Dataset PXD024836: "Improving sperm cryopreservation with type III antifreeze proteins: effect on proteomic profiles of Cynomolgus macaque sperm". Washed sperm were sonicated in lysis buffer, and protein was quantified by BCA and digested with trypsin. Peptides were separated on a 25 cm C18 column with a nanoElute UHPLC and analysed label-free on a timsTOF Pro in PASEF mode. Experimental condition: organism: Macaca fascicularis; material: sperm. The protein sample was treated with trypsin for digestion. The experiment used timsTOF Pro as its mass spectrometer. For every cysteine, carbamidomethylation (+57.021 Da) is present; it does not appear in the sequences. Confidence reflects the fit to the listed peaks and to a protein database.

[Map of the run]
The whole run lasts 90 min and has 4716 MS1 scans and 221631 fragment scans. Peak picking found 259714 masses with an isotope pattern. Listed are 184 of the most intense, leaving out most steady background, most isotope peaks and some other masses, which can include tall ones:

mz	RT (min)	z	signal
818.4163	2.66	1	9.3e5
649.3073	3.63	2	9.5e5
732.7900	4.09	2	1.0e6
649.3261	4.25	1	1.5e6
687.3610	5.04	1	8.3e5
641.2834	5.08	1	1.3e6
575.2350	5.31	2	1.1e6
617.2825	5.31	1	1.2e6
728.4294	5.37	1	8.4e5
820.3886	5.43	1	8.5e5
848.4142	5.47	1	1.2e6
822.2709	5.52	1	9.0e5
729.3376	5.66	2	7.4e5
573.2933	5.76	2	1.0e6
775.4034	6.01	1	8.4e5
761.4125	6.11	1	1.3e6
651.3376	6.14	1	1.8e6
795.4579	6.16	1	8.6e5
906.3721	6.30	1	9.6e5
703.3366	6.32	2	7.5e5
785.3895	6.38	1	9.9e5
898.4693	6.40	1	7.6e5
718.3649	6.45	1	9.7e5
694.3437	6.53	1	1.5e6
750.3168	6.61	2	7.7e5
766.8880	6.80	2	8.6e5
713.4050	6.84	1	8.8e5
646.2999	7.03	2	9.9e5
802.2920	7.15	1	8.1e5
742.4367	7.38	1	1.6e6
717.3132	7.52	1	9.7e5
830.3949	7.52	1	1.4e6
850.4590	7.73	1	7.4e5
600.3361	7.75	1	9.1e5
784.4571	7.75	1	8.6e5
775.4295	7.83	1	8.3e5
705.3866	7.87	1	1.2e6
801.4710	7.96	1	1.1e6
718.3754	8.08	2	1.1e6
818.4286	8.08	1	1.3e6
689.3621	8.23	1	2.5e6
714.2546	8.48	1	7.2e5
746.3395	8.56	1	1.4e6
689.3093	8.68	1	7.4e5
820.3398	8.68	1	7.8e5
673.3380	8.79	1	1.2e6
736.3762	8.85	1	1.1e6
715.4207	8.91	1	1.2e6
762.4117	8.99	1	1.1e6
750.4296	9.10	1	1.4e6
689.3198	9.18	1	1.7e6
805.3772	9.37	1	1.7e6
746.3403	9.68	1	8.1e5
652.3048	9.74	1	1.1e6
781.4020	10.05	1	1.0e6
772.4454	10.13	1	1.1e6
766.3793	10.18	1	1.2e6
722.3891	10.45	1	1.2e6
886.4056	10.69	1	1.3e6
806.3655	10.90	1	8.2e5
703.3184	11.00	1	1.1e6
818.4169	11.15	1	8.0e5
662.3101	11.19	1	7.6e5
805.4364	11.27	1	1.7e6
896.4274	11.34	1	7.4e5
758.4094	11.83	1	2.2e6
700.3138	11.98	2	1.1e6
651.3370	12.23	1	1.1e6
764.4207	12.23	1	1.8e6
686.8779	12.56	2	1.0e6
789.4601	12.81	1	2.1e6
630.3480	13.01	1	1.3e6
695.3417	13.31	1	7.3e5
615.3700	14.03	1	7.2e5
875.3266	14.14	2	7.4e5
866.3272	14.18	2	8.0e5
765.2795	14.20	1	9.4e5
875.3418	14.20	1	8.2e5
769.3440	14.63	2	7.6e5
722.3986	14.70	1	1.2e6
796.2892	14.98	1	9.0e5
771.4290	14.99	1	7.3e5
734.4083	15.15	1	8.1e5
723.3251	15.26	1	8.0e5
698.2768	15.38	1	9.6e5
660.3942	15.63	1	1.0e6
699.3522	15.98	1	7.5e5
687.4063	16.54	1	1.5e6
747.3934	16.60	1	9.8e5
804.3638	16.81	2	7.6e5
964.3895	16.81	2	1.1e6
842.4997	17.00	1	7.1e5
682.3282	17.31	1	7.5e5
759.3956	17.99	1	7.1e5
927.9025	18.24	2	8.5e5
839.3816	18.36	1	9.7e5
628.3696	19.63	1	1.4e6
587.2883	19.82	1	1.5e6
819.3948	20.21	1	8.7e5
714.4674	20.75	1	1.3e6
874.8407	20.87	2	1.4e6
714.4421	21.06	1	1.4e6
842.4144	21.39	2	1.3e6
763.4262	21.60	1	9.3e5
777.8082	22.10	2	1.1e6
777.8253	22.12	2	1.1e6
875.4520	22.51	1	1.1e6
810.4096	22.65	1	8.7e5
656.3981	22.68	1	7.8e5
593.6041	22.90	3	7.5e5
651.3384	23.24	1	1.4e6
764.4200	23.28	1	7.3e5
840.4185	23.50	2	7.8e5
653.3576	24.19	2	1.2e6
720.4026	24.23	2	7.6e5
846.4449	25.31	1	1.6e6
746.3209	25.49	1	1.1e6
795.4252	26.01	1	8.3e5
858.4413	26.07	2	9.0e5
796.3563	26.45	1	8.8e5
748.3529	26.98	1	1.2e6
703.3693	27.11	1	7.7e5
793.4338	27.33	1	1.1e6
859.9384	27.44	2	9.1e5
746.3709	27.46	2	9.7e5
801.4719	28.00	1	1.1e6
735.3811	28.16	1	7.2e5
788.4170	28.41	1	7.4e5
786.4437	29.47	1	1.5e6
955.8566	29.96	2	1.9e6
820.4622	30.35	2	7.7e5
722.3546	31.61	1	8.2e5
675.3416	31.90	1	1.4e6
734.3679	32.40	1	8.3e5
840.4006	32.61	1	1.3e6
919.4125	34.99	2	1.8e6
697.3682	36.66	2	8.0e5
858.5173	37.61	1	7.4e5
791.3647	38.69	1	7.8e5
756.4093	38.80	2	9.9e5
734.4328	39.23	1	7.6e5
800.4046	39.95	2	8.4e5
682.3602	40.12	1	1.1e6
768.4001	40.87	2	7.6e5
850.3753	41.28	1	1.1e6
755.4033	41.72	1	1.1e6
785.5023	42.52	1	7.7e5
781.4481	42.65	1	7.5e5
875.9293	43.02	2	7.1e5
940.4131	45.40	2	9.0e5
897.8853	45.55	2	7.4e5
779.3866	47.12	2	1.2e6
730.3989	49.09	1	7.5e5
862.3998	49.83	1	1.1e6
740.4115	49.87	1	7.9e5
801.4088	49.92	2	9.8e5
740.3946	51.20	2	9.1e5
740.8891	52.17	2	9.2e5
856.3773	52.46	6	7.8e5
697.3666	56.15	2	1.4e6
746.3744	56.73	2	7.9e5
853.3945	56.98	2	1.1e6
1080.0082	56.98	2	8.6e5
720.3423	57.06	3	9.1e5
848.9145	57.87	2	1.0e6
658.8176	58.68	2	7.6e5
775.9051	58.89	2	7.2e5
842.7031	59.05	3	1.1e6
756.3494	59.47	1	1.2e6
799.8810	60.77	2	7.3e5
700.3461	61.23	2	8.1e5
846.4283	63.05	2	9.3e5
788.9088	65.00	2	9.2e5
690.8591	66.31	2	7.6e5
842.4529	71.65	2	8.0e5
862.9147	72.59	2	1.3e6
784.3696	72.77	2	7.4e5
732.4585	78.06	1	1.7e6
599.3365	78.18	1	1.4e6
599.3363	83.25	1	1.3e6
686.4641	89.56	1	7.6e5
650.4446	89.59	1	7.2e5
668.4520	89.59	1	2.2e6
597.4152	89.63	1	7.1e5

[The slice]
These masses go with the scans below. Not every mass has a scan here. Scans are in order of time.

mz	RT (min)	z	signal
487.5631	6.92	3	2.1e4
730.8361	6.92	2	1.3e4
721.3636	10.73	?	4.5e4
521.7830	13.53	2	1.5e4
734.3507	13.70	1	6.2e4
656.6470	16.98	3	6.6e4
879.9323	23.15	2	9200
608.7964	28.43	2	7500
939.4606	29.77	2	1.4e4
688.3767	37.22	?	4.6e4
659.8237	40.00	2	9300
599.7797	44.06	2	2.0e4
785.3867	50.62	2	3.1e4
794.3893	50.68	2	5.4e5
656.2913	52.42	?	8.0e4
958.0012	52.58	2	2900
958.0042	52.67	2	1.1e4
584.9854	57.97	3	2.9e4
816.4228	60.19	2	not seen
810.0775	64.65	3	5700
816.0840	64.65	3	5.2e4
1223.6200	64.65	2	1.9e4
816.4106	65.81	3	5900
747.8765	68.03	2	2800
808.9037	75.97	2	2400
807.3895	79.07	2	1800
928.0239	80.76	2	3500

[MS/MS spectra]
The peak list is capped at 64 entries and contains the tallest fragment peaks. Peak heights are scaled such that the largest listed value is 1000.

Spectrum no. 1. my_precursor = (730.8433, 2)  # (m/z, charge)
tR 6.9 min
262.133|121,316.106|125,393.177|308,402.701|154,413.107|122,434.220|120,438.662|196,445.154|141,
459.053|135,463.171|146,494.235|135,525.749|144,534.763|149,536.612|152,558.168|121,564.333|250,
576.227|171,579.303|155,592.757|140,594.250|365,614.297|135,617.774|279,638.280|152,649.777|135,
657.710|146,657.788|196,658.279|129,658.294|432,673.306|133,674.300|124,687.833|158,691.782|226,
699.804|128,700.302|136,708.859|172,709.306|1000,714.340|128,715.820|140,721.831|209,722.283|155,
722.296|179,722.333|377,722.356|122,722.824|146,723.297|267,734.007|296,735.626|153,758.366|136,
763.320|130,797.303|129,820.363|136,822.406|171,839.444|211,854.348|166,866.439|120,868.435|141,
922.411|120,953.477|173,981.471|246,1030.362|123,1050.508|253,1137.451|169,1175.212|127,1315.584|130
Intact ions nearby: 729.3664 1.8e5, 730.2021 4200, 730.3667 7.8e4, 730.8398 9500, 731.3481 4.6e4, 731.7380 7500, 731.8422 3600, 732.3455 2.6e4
Peptide call: SHRPIFENSMDK (strong)
Identified fragments:
| m/z | ion |
|---|---|
| 722.333 | parent-NH3^2 |
| 594.250 | y(5) |
| 393.177 | y(3) |
| 723.297 | y(6) |
| 1050.508 | b(9)-H2O |
| 981.471 | b(8) |
| 721.831 | parent-H2O^2 |
| 657.788 | b(11)^2 |
| 534.763 | b(9)^2 |
| 525.749 | b(9)-H2O^2 |
| 262.133 | y(2) |
| 434.220 | b(7)^2 |

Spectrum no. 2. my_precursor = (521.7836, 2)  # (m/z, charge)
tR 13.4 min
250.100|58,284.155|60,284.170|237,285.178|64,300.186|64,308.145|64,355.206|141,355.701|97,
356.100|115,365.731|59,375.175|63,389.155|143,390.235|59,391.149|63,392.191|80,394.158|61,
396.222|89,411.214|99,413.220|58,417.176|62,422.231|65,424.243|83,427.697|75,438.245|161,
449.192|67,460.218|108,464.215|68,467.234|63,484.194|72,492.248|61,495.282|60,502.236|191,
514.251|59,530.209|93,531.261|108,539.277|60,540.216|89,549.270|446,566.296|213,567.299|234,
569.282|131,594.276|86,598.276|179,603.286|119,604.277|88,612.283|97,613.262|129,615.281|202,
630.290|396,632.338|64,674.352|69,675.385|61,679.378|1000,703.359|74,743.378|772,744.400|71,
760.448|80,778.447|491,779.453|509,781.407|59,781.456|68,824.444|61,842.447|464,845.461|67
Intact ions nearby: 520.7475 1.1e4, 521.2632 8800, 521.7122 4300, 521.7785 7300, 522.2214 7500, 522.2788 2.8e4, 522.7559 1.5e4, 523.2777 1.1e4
Peptide call: SLVIQM[+15.9949]AHK (very strong)
Identified fragments:
| m/z | ion |
|---|---|
| 679.378 | y(6)-CH4SO |
| 743.378 | y(6) |
| 778.447 | y(7)-CH4SO |
| 842.447 | y(7) |
| 630.290 | y(5) |
| 284.170 | y(2) |
| 566.296 | y(5)-CH4SO |
| 502.236 | y(4) |
| 355.206 | y(3) |
| 613.262 | y(5)-NH3 |
| 460.218 | int(IQM[+15.9949]A) |
| 484.194 | int(QM[+15.9949]AH) |
| 300.186 | b(3) |
| 413.220 | y(7)-NH3^2 |

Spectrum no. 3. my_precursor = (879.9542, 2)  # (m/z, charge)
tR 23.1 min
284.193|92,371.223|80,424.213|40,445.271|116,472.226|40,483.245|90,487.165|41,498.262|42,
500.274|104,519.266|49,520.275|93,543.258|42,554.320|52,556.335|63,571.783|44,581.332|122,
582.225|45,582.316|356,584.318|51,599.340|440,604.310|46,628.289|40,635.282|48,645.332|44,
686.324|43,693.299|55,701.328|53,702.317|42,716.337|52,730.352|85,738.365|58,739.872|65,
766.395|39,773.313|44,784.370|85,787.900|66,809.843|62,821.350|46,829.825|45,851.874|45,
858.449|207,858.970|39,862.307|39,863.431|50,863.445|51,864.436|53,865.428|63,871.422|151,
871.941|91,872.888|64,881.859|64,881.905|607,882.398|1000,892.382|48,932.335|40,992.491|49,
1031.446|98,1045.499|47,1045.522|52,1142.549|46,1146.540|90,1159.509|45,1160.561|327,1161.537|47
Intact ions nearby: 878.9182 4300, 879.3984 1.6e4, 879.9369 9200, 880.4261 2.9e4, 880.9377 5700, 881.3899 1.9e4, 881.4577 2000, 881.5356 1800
Peptide call: ALVSGK[+43.0058]PAESSAVAATEK (weak)
Identified fragments:
| m/z | ion |
|---|---|
| 599.340 | b(6) |
| 582.316 | b(6)-NH3 |
| 1160.561 | y(12) |
| 581.332 | b(6)-H2O |
| 284.193 | b(3) |
| 483.245 | b(10)-H2O^2 |
| 371.223 | b(4) |
| 787.900 | y(16)^2 |
| 738.365 | y(15)^2 |
| 1045.522 | y(11)-H2O |
| 863.445 | y(9) |
| 992.491 | y(10) |
| 519.266 | y(5) |
| 1142.549 | y(12)-H2O |
| 571.783 | y(12)-H2O^2 |
| 686.324 | y(14)-NH3^2 |

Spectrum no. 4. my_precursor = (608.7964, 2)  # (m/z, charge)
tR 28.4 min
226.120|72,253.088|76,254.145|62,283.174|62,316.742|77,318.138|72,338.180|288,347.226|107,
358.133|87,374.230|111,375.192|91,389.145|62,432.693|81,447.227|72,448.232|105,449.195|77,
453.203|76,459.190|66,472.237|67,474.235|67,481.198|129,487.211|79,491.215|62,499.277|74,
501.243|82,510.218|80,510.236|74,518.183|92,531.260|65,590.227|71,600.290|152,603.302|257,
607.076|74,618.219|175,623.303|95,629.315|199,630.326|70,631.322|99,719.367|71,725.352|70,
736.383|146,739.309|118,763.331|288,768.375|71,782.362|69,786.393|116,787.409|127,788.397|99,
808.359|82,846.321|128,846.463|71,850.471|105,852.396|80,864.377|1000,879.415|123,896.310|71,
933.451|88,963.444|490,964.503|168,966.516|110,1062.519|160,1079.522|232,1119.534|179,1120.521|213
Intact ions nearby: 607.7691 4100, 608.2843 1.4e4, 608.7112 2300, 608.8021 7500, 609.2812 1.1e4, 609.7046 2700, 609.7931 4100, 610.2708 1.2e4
Peptide call: HDDLLLGDYR (very strong)
Identified fragments:
| m/z | ion |
|---|---|
| 338.180 | y(2) |
| 1079.522 | y(9) |
| 964.503 | y(8) |
| 1062.519 | y(9)-NH3 |
| 600.290 | parent-NH3^2 |
| 736.383 | y(6) |
| 481.198 | b(4) |
| 879.415 | b(8) |
| 623.303 | y(5) |
| 253.088 | b(2) |
| 453.203 | y(3) |
| 510.236 | y(4) |
| 719.367 | y(6)-NH3 |
| 474.235 | y(8)-NH3^2 |
| 531.260 | y(9)-H2O^2 |

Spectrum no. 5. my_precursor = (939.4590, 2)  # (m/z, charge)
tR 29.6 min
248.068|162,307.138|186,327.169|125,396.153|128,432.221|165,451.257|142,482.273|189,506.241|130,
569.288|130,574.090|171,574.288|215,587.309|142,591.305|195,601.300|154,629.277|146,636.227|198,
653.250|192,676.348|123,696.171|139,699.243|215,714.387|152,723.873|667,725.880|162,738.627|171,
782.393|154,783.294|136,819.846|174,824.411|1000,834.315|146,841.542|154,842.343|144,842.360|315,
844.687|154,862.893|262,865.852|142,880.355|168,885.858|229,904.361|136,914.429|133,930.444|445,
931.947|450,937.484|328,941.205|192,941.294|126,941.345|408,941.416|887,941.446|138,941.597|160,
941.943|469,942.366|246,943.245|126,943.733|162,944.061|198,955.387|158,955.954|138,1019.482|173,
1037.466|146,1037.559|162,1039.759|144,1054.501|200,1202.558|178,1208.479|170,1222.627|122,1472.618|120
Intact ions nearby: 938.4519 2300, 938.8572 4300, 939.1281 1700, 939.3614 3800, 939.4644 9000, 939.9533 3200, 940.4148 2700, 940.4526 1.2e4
Peptide call: GSTGEPQGQVLPTGAWHR (very weak)
Identified fragments:
| m/z | ion |
|---|---|
| 824.411 | y(7) |
| 723.873 | y(13)^2 |
| 930.444 | parent-H2O^2 |
| 937.484 | y(8) |
| 842.360 | b(9) |
| 574.288 | y(10)-NH3^2 |
| 1054.501 | b(11) |
| 1037.466 | b(11)-NH3 |
| 941.446 | b(10) |
| 569.288 | y(4) |

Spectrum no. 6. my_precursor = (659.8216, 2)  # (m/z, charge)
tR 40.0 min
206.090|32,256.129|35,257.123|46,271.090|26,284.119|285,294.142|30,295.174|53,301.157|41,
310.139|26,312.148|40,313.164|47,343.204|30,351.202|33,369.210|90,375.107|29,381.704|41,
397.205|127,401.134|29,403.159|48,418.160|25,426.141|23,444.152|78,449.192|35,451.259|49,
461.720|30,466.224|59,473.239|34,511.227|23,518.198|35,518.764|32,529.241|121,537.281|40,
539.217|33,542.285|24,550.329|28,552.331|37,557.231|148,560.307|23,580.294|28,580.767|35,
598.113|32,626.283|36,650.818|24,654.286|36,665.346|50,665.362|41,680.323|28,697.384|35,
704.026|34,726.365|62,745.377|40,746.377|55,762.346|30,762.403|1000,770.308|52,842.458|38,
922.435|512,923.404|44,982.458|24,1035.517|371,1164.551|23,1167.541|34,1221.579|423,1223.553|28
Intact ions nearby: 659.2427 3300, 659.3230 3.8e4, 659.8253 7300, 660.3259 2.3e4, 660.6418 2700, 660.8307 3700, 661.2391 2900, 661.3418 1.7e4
Peptide call: PGELCPDVLYR (very strong)
Identified fragments:
| m/z | ion |
|---|---|
| 762.403 | y(6) |
| 922.435 | y(7) |
| 1221.579 | y(10) |
| 1035.517 | y(8) |
| 284.119 | b(3) |
| 557.231 | b(5) |
| 397.205 | b(4) |
| 529.241 | a(5) |
| 369.210 | a(4) |
| 451.259 | y(3) |
| 403.159 | int(ELC) |
| 665.362 | y(5) |
| 381.704 | y(6)^2 |
| 745.377 | y(6)-NH3 |
| 654.286 | b(6) |
| 256.129 | a(3) |
| 539.217 | b(5)-H2O |
| 461.720 | y(7)^2 |
| 550.329 | y(4) |
| 650.818 | parent-H2O^2 |
| 1164.551 | y(9) |

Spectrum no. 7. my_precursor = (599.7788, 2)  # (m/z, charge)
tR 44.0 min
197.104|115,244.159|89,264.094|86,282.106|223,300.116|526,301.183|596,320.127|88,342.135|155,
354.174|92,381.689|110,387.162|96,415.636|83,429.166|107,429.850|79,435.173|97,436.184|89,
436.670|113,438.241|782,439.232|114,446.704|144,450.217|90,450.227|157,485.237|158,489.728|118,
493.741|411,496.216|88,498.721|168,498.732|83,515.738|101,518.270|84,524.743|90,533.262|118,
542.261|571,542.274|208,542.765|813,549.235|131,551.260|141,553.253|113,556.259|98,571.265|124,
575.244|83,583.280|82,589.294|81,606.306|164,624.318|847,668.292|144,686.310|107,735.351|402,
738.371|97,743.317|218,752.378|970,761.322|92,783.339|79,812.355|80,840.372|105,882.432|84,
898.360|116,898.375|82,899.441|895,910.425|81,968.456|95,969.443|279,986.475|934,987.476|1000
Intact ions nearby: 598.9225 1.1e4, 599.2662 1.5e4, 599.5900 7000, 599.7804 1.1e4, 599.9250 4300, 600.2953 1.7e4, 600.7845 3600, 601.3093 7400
Peptide call: DPSFQWHGPK (very strong)
Identified fragments:
| m/z | ion |
|---|---|
| 987.476 | y(8) 13C |
| 752.378 | y(6) |
| 986.475 | y(8) |
| 899.441 | y(7) |
| 624.318 | y(5) |
| 438.241 | y(4) |
| 301.183 | y(3) |
| 300.116 | b(3) |
| 493.741 | y(8)^2 |
| 735.351 | y(6)-NH3 |
| 969.443 | y(8)-NH3 |
| 282.106 | b(3)-H2O |
| 743.317 | b(6)-H2O |
| 542.274 | y(9)^2 |
| 450.227 | y(7)^2 |
| 533.262 | y(9)-H2O^2 |
| 429.166 | b(4)-H2O |
| 968.456 | y(8)-H2O |
| 761.322 | b(6) |
| 244.159 | y(2) |
| 575.244 | b(5) |
| 898.375 | b(7) |

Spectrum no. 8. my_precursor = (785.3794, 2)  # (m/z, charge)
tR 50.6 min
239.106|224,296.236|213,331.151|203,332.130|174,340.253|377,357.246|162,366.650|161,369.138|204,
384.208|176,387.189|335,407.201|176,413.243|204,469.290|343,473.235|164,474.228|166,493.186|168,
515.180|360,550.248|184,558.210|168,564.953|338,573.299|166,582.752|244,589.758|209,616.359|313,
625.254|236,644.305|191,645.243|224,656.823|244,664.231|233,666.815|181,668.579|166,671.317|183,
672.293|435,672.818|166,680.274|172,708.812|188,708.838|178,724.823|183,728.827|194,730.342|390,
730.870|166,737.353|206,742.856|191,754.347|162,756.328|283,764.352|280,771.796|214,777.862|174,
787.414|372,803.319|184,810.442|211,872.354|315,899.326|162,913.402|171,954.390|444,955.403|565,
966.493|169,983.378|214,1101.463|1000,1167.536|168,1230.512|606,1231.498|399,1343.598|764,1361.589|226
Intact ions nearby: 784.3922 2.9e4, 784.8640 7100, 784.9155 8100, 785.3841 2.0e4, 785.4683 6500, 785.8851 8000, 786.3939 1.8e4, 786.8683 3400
Peptide call: LLLEFT[-18.0106]DTSYEEK (very weak) or LLLEFTD[-18.0106]TSYEEK (very weak) or LLLEFTDTSYEE[-18.0106]K (very weak) or LLLEFTDTSYE[-18.0106]EK (very weak)
Identified fragments for the first candidate:
| m/z | ion |
|---|---|
| 1101.463 | y(9) |
| 1343.598 | y(11) |
| 1230.512 | y(10) |
| 954.390 | y(8) |
| 672.293 | y(11)^2 |
| 340.253 | b(3) |
| 469.290 | b(4) |
| 616.359 | b(5) |
| 756.328 | y(6) |
| 728.827 | y(12)^2 |
| 550.248 | y(4)-H2O |
| 473.235 | int(LEFT[-18.0106]) |

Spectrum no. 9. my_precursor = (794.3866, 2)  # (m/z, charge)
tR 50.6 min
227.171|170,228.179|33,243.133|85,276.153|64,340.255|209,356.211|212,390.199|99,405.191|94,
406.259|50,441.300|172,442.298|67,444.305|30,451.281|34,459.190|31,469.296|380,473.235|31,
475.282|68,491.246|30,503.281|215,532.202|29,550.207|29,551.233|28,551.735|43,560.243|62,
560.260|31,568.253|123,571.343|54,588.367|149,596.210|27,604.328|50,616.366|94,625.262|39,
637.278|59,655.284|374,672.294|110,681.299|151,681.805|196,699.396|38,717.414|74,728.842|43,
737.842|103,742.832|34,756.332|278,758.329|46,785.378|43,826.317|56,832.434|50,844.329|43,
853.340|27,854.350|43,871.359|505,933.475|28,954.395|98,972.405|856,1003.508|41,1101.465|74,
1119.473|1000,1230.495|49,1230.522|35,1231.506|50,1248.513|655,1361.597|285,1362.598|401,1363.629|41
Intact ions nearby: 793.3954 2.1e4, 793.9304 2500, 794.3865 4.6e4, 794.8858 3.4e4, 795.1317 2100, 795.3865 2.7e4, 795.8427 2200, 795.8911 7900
Peptide call: LLLEFTDTSYEEK (very strong)
Identified fragments:
| m/z | ion |
|---|---|
| 1119.473 | y(9) |
| 972.405 | y(8) |
| 1248.513 | y(10) |
| 871.359 | y(7) |
| 1362.598 | y(11) 13C |
| 469.296 | b(4) |
| 655.284 | y(5) |
| 1361.597 | y(11) |
| 756.332 | y(6) |
| 503.281 | int(LLEF) |
| 356.211 | int(LLE) |
| 340.255 | b(3) |
| 681.805 | y(11)^2 13C |
| 441.300 | a(4) |
| 227.171 | b(2) |
| 681.299 | y(11)^2 |
| 588.367 | a(5) |
| 568.253 | y(4) |
| 672.294 | y(11)-H2O^2 |
| 737.842 | y(12)^2 |
| 390.199 | int(LEF) |
| 954.395 | y(8)-H2O |
| 405.191 | y(3) |
| 616.366 | b(5) |
| 243.133 | int(LE) |
| 1101.465 | y(9)-H2O |
| 717.414 | b(6) |
| 276.153 | y(2) |
| 560.243 | y(9)^2 |
| 637.278 | y(5)-H2O |
| 832.434 | b(7) |
| 1231.506 | y(10)-H2O 13C |
| 1230.495 | y(10)-H2O |
| 785.378 | parent-H2O^2 |
| 728.842 | y(12)-H2O^2 |
| 699.396 | b(6)-H2O |
| 451.281 | b(4)-H2O |
| 491.246 | int(LEFT) |
| 551.233 | y(4)-NH3 |
| 933.475 | b(8) |
| 853.340 | y(7)-H2O |

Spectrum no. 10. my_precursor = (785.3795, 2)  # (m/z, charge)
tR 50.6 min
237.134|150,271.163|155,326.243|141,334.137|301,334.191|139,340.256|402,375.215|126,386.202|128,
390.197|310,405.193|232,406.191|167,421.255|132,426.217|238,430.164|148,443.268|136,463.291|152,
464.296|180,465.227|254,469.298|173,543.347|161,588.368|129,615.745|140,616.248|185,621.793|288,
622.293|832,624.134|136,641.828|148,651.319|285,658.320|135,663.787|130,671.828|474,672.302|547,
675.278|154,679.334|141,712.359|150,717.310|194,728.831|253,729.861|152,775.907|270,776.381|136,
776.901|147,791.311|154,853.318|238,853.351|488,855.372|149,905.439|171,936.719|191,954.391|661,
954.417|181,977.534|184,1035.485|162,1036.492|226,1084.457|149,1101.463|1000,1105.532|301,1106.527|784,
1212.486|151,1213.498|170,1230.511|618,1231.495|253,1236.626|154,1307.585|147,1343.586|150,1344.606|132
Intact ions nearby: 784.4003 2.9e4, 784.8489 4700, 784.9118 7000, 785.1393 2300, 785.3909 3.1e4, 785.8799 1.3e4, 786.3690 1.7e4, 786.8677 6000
Peptide call: LLLEFTDT[-18.0106]SYEEK (very weak) or LLLEFTDTS[-18.0106]YEEK (very weak) or LLLEFTD[-18.0106]TSYEEK (very weak)
Identified fragments for the first candidate:
| m/z | ion |
|---|---|
| 1101.463 | y(9) |
| 954.391 | y(8) |
| 1230.511 | y(10) |
| 672.302 | y(11)^2 |
| 853.351 | y(7) |
| 340.256 | b(3) |
| 390.197 | int(LEF) |
| 334.137 | int(T[-18.0106]SY) |
| 728.831 | y(12)^2 |
| 405.193 | y(3) |
| 469.298 | b(4) |
| 1213.498 | y(10)-H2O 13C |
| 1212.486 | y(10)-H2O |
| 1343.586 | y(11) |
| 776.381 | parent-H2O^2 |
| 663.787 | y(11)-NH3^2 |

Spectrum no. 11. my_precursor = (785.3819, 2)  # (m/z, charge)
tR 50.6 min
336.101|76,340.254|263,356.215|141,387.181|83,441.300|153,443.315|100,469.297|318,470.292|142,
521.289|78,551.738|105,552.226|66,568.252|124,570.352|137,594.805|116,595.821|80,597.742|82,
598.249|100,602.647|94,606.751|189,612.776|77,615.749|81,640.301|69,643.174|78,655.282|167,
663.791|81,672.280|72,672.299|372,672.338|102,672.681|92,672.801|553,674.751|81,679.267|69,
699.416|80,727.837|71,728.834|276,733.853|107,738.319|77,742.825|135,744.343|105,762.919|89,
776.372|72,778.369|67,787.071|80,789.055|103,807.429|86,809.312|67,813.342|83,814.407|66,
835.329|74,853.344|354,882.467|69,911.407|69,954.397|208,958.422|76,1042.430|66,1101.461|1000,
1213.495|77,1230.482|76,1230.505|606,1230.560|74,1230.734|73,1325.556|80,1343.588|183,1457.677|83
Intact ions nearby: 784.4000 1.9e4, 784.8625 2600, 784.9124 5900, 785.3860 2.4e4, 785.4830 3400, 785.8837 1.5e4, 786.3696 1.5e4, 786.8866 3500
Relative to scan 9, the neutral mass is about 18.01 Da lighter. The peaks in common include scan 9's b(3), b(4), y(4) and y(5). Shifted by that mass: that scan's y(6) to 738.319, y(7) to 853.344, y(8) to 954.397, y(9) to 1101.461, y(10) to 1230.505.
Peptide call: LLLEFTDT[-18.0106]SYEEK (moderate) or LLLEFTD[-18.0106]TSYEEK (very weak)
Identified fragments for the first candidate:
| m/z | ion |
|---|---|
| 1101.461 | y(9) |
| 1230.505 | y(10) |
| 672.801 | y(11)^2 13C |
| 672.299 | y(11)^2 |
| 853.344 | y(7) |
| 469.297 | b(4) |
| 728.834 | y(12)^2 |
| 340.254 | b(3) |
| 954.397 | y(8) |
| 606.751 | y(10)-H2O^2 |
| 1343.588 | y(11) |
| 655.282 | y(5) |
| 441.300 | a(4) |
| 356.215 | int(LLE) |
| 568.252 | y(4) |
| 387.181 | y(3)-H2O |
| 615.749 | y(10)^2 |
| 663.791 | y(11)-NH3^2 |
| 1325.556 | y(11)-H2O |
| 738.319 | y(6) |
| 1213.495 | y(10)-NH3 |
| 835.329 | y(7)-H2O |
| 776.372 | parent-H2O^2 |

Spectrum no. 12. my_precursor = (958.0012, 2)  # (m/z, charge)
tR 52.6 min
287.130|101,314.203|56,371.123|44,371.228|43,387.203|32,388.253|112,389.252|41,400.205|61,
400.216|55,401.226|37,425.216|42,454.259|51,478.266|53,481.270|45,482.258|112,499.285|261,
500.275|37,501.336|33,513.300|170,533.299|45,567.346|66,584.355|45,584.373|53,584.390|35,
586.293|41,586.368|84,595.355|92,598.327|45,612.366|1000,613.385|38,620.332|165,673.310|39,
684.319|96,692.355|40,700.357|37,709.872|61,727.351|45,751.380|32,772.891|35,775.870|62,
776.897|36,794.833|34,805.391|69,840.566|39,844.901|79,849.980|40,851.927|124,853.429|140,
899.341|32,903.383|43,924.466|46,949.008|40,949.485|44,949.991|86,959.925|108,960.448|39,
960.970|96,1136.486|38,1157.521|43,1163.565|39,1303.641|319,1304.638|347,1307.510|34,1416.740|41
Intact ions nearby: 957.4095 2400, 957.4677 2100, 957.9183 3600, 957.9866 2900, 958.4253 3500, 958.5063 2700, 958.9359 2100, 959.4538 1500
Peptide call: LVTGQIPTEEQVSWLSK (strong)
Identified fragments:
| m/z | ion |
|---|---|
| 612.366 | b(6) |
| 1304.638 | y(11) 13C |
| 1303.641 | y(11) |
| 499.285 | b(5) |
| 620.332 | y(5) |
| 851.927 | y(15)^2 |
| 482.258 | b(5)-NH3 |
| 287.130 | int(TGQ) |
| 949.991 | parent-NH3^2 13C |
| 314.203 | b(3) |
| 400.216 | int(TGQI) |
| 584.373 | a(6) |
| 481.270 | b(5)-H2O |
| 533.299 | y(4) |
| 949.485 | parent-NH3^2 |
| 371.228 | b(4) |
| 1416.740 | y(12) |
| 949.008 | parent-H2O^2 |
| 700.357 | y(12)-NH3^2 |
| 772.891 | y(13)^2 |

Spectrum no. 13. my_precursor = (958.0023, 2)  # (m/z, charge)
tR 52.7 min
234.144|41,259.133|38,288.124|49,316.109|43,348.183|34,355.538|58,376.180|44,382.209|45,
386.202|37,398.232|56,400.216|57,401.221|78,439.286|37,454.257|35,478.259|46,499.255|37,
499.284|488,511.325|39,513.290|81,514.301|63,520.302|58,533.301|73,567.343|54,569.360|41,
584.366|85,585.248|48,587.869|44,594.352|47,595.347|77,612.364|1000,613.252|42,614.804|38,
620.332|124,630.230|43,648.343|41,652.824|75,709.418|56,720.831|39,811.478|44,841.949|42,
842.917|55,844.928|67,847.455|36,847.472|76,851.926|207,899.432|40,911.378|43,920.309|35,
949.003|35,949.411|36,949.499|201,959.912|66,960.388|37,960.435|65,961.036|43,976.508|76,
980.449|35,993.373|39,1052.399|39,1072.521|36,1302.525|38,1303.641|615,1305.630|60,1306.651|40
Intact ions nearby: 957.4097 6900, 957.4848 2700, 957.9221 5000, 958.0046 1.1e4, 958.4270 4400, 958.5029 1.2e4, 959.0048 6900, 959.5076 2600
The same precursor as scan 12 and at about the same time. Shared peaks include that scan's b(5), b(6), y(4), y(5), y(11) and y(15)^2.
Peptide call: LVTGQIPTEEQVSWLSK (very strong)
Identified fragments:
| m/z | ion |
|---|---|
| 612.364 | b(6) |
| 1303.641 | y(11) |
| 499.284 | b(5) |
| 851.926 | y(15)^2 |
| 949.499 | parent-NH3^2 |
| 620.332 | y(5) |
| 595.347 | b(6)-NH3 |
| 847.472 | y(7) |
| 976.508 | y(8) |
| 533.301 | y(4) |
| 400.216 | int(TGQI) |
| 709.418 | b(7) |
| 842.917 | y(15)-H2O^2 |
| 585.248 | int(PTEEQ) |
| 594.352 | b(6)-H2O |
| 234.144 | y(2) |
| 386.202 | int(VTGQ) |
| 949.003 | parent-H2O^2 |

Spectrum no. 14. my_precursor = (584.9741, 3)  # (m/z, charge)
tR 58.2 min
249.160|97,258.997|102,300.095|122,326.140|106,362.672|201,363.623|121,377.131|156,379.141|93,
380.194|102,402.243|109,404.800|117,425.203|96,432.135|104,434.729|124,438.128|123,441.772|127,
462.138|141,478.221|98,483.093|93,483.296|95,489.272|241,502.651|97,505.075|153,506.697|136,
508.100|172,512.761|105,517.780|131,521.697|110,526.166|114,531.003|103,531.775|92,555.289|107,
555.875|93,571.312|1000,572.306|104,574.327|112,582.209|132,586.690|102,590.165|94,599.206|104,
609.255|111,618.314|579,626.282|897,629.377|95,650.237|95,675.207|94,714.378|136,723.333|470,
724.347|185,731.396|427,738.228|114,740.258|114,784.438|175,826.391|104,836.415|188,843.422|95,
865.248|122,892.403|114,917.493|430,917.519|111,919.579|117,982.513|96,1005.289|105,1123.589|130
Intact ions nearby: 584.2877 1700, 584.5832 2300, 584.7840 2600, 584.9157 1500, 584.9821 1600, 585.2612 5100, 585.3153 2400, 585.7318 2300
Peptide call: QRPEDPLSVLESLNR (very strong)
Identified fragments:
| m/z | ion |
|---|---|
| 626.282 | b(5) |
| 618.314 | y(5) |
| 723.333 | b(6) |
| 917.493 | y(8) |
| 731.396 | y(6) |
| 489.272 | y(4) |
| 836.415 | b(7) |
| 609.255 | b(5)-NH3 |
| 402.243 | y(3) |

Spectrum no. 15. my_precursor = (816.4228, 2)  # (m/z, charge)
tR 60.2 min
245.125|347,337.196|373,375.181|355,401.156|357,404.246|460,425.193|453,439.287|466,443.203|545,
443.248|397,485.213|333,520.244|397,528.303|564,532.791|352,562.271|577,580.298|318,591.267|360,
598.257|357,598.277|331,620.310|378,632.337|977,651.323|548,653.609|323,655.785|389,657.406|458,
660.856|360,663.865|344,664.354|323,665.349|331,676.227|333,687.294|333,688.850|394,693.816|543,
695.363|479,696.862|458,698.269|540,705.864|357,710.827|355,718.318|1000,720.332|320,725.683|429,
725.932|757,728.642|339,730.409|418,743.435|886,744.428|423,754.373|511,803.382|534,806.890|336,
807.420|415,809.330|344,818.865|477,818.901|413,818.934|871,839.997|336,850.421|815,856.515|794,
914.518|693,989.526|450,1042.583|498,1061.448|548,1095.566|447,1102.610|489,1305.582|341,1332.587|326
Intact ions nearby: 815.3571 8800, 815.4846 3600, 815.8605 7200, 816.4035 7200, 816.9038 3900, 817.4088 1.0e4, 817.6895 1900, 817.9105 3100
Peptide call: GFTHFQPAQLTTVGK (moderate)
Identified fragments:
| m/z | ion |
|---|---|
| 718.318 | b(6) |
| 914.518 | y(9) |
| 443.203 | b(4) |
| 1042.583 | y(10) |
| 404.246 | y(4) |
| 425.193 | b(4)-H2O |
| 807.420 | parent-H2O^2 |
| 705.864 | b(13)-H2O^2 |
| 663.865 | y(12)^2 |

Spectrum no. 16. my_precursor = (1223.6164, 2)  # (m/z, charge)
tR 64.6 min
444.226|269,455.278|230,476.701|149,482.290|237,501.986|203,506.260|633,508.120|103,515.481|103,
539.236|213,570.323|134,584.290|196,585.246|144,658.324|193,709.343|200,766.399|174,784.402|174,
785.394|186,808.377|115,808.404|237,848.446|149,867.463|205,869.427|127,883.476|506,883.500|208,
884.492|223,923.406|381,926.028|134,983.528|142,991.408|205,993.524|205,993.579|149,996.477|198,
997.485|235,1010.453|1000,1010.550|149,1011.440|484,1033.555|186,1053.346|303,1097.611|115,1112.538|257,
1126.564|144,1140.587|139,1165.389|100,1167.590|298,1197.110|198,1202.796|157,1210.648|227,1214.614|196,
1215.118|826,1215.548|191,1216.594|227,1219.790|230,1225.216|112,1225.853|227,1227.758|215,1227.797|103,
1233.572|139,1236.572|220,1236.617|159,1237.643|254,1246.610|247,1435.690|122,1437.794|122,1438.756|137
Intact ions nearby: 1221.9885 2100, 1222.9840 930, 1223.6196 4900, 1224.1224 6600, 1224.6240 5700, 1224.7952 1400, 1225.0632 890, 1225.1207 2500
Peptide call: ILDINSQVQQALLSDTSNPAYR (strong)
Identified fragments:
| m/z | ion |
|---|---|
| 1010.453 | y(9) |
| 1215.118 | parent-NH3^2 |
| 923.406 | y(8) |
| 808.404 | y(7) |
| 455.278 | b(4) |
| 1210.648 | b(11) |
| 883.500 | b(8) |
| 993.524 | b(9)-H2O |
| 709.343 | y(13)-H2O^2 |
| 996.477 | y(18)^2 |
| 1214.614 | parent-H2O^2 |
| 766.399 | b(7)-H2O |
| 1236.617 | y(11) |
| 1435.690 | y(13) |

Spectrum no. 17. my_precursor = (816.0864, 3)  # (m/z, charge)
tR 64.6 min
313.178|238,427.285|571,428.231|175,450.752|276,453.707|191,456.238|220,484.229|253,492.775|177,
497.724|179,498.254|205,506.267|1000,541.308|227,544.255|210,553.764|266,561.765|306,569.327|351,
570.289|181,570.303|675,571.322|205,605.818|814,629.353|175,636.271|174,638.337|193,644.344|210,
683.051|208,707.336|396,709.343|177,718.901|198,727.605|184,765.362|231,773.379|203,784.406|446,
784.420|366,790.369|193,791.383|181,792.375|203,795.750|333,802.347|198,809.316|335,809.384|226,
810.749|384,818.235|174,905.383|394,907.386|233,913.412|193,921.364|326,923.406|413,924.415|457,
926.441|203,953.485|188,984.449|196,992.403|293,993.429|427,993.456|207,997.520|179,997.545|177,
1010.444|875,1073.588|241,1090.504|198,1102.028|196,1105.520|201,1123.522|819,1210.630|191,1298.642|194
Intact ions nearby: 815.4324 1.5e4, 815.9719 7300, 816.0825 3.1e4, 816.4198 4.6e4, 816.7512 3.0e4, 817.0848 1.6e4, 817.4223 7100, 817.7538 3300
Same neutral mass as scan 16, in a different charge state and at about the same time. Shared peaks include that scan's b(11), y(8) and y(9).
Peptide call: ILDINSQVQQALLSDTSNPAYR (strong)
Identified fragments:
| m/z | ion |
|---|---|
| 506.267 | y(4) |
| 1010.444 | y(9) |
| 1123.522 | y(10) |
| 924.415 | y(8) 13C |
| 993.429 | y(9)-NH3 |
| 923.406 | y(8) |
| 707.336 | y(6) |
| 784.420 | b(7) |
| 569.327 | b(5) |
| 553.764 | y(10)-NH3^2 |
| 456.238 | int(LDIN) |
| 773.379 | y(14)-H2O^2 |
| 1105.520 | y(10)-H2O |
| 1102.028 | y(20)-NH3^2 |
| 638.337 | b(6)-H2O |
| 790.369 | y(7)-H2O |
| 453.707 | y(8)-NH3^2 |
| 1210.630 | b(11) |
| 709.343 | y(13)-H2O^2 |

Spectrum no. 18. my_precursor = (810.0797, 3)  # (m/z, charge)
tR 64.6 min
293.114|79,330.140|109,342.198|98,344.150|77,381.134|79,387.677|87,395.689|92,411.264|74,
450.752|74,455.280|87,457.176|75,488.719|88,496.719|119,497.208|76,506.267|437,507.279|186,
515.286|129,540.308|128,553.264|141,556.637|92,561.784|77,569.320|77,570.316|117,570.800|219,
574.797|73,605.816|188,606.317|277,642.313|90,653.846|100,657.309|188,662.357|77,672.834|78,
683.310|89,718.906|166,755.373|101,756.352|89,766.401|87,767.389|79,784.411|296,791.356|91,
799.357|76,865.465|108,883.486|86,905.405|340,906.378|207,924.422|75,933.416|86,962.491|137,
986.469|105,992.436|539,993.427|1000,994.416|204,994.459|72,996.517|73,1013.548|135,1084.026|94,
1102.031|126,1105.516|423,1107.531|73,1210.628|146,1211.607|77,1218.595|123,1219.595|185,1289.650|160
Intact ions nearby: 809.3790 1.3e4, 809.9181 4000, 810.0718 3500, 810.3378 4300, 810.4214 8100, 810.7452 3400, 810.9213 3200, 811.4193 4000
Peptide call: ILDINSQVQQALLSDT[-18.0106]SNPAYR (very weak) or ILDINSQVQQALLSD[-18.0106]TSNPAYR (very weak) or ILDINSQVQQALLSDTS[-18.0106]NPAYR (very weak)
Identified fragments for the first candidate:
| m/z | ion |
|---|---|
| 992.436 | y(9) |
| 506.267 | y(4) |
| 1105.516 | y(10) |
| 905.405 | y(8) |
| 784.411 | b(7) |
| 1219.595 | y(11) 13C |
| 1289.650 | y(12) |
| 1210.628 | b(11) |
| 553.264 | y(10)^2 |
| 1218.595 | y(11) |
| 496.719 | y(9)^2 |
| 865.465 | b(8)-H2O |
| 342.198 | b(3) |
| 395.689 | y(7)^2 |
| 455.280 | b(4) |
| 766.401 | b(7)-H2O |
| 883.486 | b(8) |
| 767.389 | b(7)-NH3 |
| 569.320 | b(5) |

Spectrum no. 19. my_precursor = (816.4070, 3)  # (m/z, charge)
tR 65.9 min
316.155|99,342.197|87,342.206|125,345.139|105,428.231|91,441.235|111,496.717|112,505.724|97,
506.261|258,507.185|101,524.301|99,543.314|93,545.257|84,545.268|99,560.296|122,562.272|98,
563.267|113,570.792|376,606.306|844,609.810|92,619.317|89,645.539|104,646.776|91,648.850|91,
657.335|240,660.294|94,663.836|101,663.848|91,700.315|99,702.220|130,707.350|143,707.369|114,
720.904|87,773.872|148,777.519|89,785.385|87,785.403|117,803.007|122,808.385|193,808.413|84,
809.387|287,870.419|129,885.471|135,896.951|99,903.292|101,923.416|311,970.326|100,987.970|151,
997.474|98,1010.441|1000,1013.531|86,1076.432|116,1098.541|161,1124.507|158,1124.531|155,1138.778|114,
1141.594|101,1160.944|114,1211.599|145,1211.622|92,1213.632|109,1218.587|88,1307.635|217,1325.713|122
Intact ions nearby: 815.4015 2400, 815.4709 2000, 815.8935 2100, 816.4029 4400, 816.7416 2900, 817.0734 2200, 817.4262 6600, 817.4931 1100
Relative to scan 17, this peptide measures about 0.96 Da heavier. Recurring here: scan 17's y(4), y(6), y(8) and y(9).
Peptide call: ILDIN[+0.9840]SQVQQALLSDTSNPAYR (moderate) or ILDINSQ[+0.9840]VQQALLSDTSNPAYR (very weak)
Identified fragments for the first candidate:
| m/z | ion |
|---|---|
| 1010.441 | y(9) |
| 923.416 | y(8) |
| 506.261 | y(4) |
| 657.335 | b(6) |
| 1307.635 | y(12) |
| 808.385 | y(7) |
| 987.970 | y(18)-H2O^2 |
| 773.872 | y(14)-NH3^2 |
| 707.350 | y(6) |
| 342.206 | b(3) |
| 785.403 | b(7) |
| 496.717 | y(9)-H2O^2 |
| 562.272 | y(10)^2 |
| 505.724 | y(9)^2 |
| 609.810 | y(11)-H2O^2 |
| 1211.622 | b(11) |
| 1218.587 | y(11)-H2O |

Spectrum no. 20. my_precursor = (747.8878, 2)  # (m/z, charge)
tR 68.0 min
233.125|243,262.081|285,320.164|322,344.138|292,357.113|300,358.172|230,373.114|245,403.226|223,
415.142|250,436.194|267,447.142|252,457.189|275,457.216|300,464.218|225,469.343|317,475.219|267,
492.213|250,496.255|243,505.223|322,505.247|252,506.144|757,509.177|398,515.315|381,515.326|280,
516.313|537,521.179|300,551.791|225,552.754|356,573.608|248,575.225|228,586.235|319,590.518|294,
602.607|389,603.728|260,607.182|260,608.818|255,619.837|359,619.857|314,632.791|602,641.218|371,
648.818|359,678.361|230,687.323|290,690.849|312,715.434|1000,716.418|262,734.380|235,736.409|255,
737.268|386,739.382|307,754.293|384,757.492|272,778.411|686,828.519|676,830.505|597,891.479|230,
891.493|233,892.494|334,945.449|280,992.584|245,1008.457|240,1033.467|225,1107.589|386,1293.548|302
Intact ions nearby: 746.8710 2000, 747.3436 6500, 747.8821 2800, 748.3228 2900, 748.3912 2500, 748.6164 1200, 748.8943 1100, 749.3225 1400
Peptide call: FLEDVITEMVKK[+43.0058] (very weak) or FLEDVITEMVK[+43.0058]K (very weak)
Identified fragments for the first candidate:
| m/z | ion |
|---|---|
| 778.411 | y(6) |
| 505.223 | b(4) |
| 739.382 | parent-NH3^2 |
| 608.818 | y(10)-H2O^2 |
| 891.493 | y(7) |

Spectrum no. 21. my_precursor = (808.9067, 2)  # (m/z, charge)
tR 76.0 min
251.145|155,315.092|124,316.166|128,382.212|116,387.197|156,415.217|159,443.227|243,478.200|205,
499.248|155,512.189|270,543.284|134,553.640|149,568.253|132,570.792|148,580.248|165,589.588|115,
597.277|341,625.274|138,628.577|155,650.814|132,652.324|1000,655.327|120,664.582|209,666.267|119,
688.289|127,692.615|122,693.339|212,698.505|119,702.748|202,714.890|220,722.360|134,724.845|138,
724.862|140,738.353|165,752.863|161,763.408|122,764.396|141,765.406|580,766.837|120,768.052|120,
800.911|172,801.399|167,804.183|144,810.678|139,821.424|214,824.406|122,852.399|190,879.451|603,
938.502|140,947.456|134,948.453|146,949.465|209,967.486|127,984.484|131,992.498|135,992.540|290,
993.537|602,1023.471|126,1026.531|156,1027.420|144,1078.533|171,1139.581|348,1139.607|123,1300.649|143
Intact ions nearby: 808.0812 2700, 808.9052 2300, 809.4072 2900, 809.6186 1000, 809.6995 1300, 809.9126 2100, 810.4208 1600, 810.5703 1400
Peptide call: LGFCFLNLPSSFSK (strong)
Identified fragments:
| m/z | ion |
|---|---|
| 652.324 | y(6) |
| 879.451 | y(8) |
| 765.406 | y(7) |
| 597.277 | a(5) |
| 992.540 | y(9) |
| 512.189 | int(GFCF) |
| 852.399 | b(7) |
| 738.353 | b(6) |
| 948.453 | b(8)-NH3 |
| 625.274 | b(5) |
| 568.253 | int(FCFL) |
| 1139.607 | y(10) |
| 824.406 | a(7) |

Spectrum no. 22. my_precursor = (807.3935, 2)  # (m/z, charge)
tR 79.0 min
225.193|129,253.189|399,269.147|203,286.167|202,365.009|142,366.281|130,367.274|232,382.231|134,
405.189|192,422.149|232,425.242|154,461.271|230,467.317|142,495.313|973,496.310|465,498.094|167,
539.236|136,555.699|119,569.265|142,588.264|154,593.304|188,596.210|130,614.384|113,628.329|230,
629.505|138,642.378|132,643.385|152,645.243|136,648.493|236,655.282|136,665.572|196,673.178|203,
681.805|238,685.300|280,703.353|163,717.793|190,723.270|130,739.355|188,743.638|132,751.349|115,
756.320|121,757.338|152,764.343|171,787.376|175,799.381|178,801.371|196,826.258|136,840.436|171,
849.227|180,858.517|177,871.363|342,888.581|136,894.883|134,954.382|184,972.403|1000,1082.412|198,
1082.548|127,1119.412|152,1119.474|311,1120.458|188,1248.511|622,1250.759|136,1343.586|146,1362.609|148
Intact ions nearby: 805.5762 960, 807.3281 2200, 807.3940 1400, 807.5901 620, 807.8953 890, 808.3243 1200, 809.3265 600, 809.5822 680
Relative to scan 9, this peptide measures about 26.01 Da heavier. Recurring here: scan 9's y(3), y(5), y(6), y(7), y(8), y(9) and y(10). Shifted by that mass: that scan's b(2) to 253.189, b(4) to 495.313, b(5) to 642.378.
Peptide call: [+26.0157]-LLLEFTDTSYEEK (strong)
Identified fragments:
| m/z | ion |
|---|---|
| 972.403 | y(8) |
| 495.313 | b(4) |
| 1248.511 | y(10) |
| 253.189 | b(2) |
| 871.363 | y(7) |
| 1119.474 | y(9) |
| 422.149 | int(YEE) |
| 405.189 | y(3) |
| 954.382 | y(8)-H2O |
| 840.436 | b(7)-H2O |
| 1343.586 | y(11)-H2O |
| 467.317 | a(4) |
| 655.282 | y(5) |
| 642.378 | b(5) |
| 225.193 | a(2) |
| 756.320 | y(6) |
| 614.384 | a(5) |

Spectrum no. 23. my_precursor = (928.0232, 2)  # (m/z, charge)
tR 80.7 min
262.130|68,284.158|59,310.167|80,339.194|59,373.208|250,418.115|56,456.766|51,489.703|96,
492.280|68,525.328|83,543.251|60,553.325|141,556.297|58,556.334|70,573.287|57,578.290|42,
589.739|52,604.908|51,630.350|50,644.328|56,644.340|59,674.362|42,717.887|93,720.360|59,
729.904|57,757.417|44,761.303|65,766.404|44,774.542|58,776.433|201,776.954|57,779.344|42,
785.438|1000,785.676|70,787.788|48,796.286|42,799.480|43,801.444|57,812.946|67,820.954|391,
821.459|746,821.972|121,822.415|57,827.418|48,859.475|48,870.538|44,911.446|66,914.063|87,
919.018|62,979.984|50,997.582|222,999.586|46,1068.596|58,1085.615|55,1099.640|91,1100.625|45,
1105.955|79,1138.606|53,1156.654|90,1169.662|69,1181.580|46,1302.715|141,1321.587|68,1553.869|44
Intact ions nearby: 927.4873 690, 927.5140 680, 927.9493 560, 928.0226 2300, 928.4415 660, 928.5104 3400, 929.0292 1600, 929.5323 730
Peptide call: TIAPGLFGTPLLTSLPEK (strong)
Identified fragments:
| m/z | ion |
|---|---|
| 785.438 | y(15)^2 |
| 821.459 | y(16)^2 13C |
| 820.954 | y(16)^2 |
| 373.208 | y(3) |
| 997.582 | y(9) |
| 776.433 | y(15)-H2O^2 |
| 1302.715 | y(12) |
| 553.325 | b(6) |
| 919.018 | parent-H2O^2 |
| 556.297 | y(5)-NH3 |
| 1068.596 | b(11) |
| 1138.606 | y(11)-NH3 |
| 757.417 | b(8) |
| 674.362 | y(6) |

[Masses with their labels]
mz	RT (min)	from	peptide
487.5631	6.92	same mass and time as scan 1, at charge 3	SHRPIFENSMDK
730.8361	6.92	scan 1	SHRPIFENSMDK
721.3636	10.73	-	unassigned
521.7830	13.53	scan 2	SLVIQM[+15.9949]AHK
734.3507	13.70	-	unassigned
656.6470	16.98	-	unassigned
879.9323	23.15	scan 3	ALVSGK[+43.0058]PAESSAVAATEK (only a guess)
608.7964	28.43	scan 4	HDDLLLGDYR
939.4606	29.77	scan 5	GSTGEPQGQVLPTGAWHR (only a guess)
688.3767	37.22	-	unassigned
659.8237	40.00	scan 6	PGELCPDVLYR
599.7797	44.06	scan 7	DPSFQWHGPK
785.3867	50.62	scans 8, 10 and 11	LLLEFTDT[-18.0106]SYEEK (site uncertain)
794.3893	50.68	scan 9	LLLEFTDTSYEEK
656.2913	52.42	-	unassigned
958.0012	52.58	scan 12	LVTGQIPTEEQVSWLSK
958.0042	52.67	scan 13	LVTGQIPTEEQVSWLSK
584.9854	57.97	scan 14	QRPEDPLSVLESLNR
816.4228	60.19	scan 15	GFTHFQPAQLTTVGK (uncertain)
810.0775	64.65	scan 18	ILDINSQVQQALLSDT[-18.0106]SNPAYR (site uncertain)
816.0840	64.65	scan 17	ILDINSQVQQALLSDTSNPAYR
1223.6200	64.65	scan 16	ILDINSQVQQALLSDTSNPAYR
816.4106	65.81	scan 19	ILDIN[+0.9840]SQVQQALLSDTSNPAYR (site uncertain)
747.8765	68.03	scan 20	FLEDVITEMVKK[+43.0058] (only a guess)
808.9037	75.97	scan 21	LGFCFLNLPSSFSK
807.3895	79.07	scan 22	[+26.0157]-LLLEFTDTSYEEK
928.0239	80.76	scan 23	TIAPGLFGTPLLTSLPEK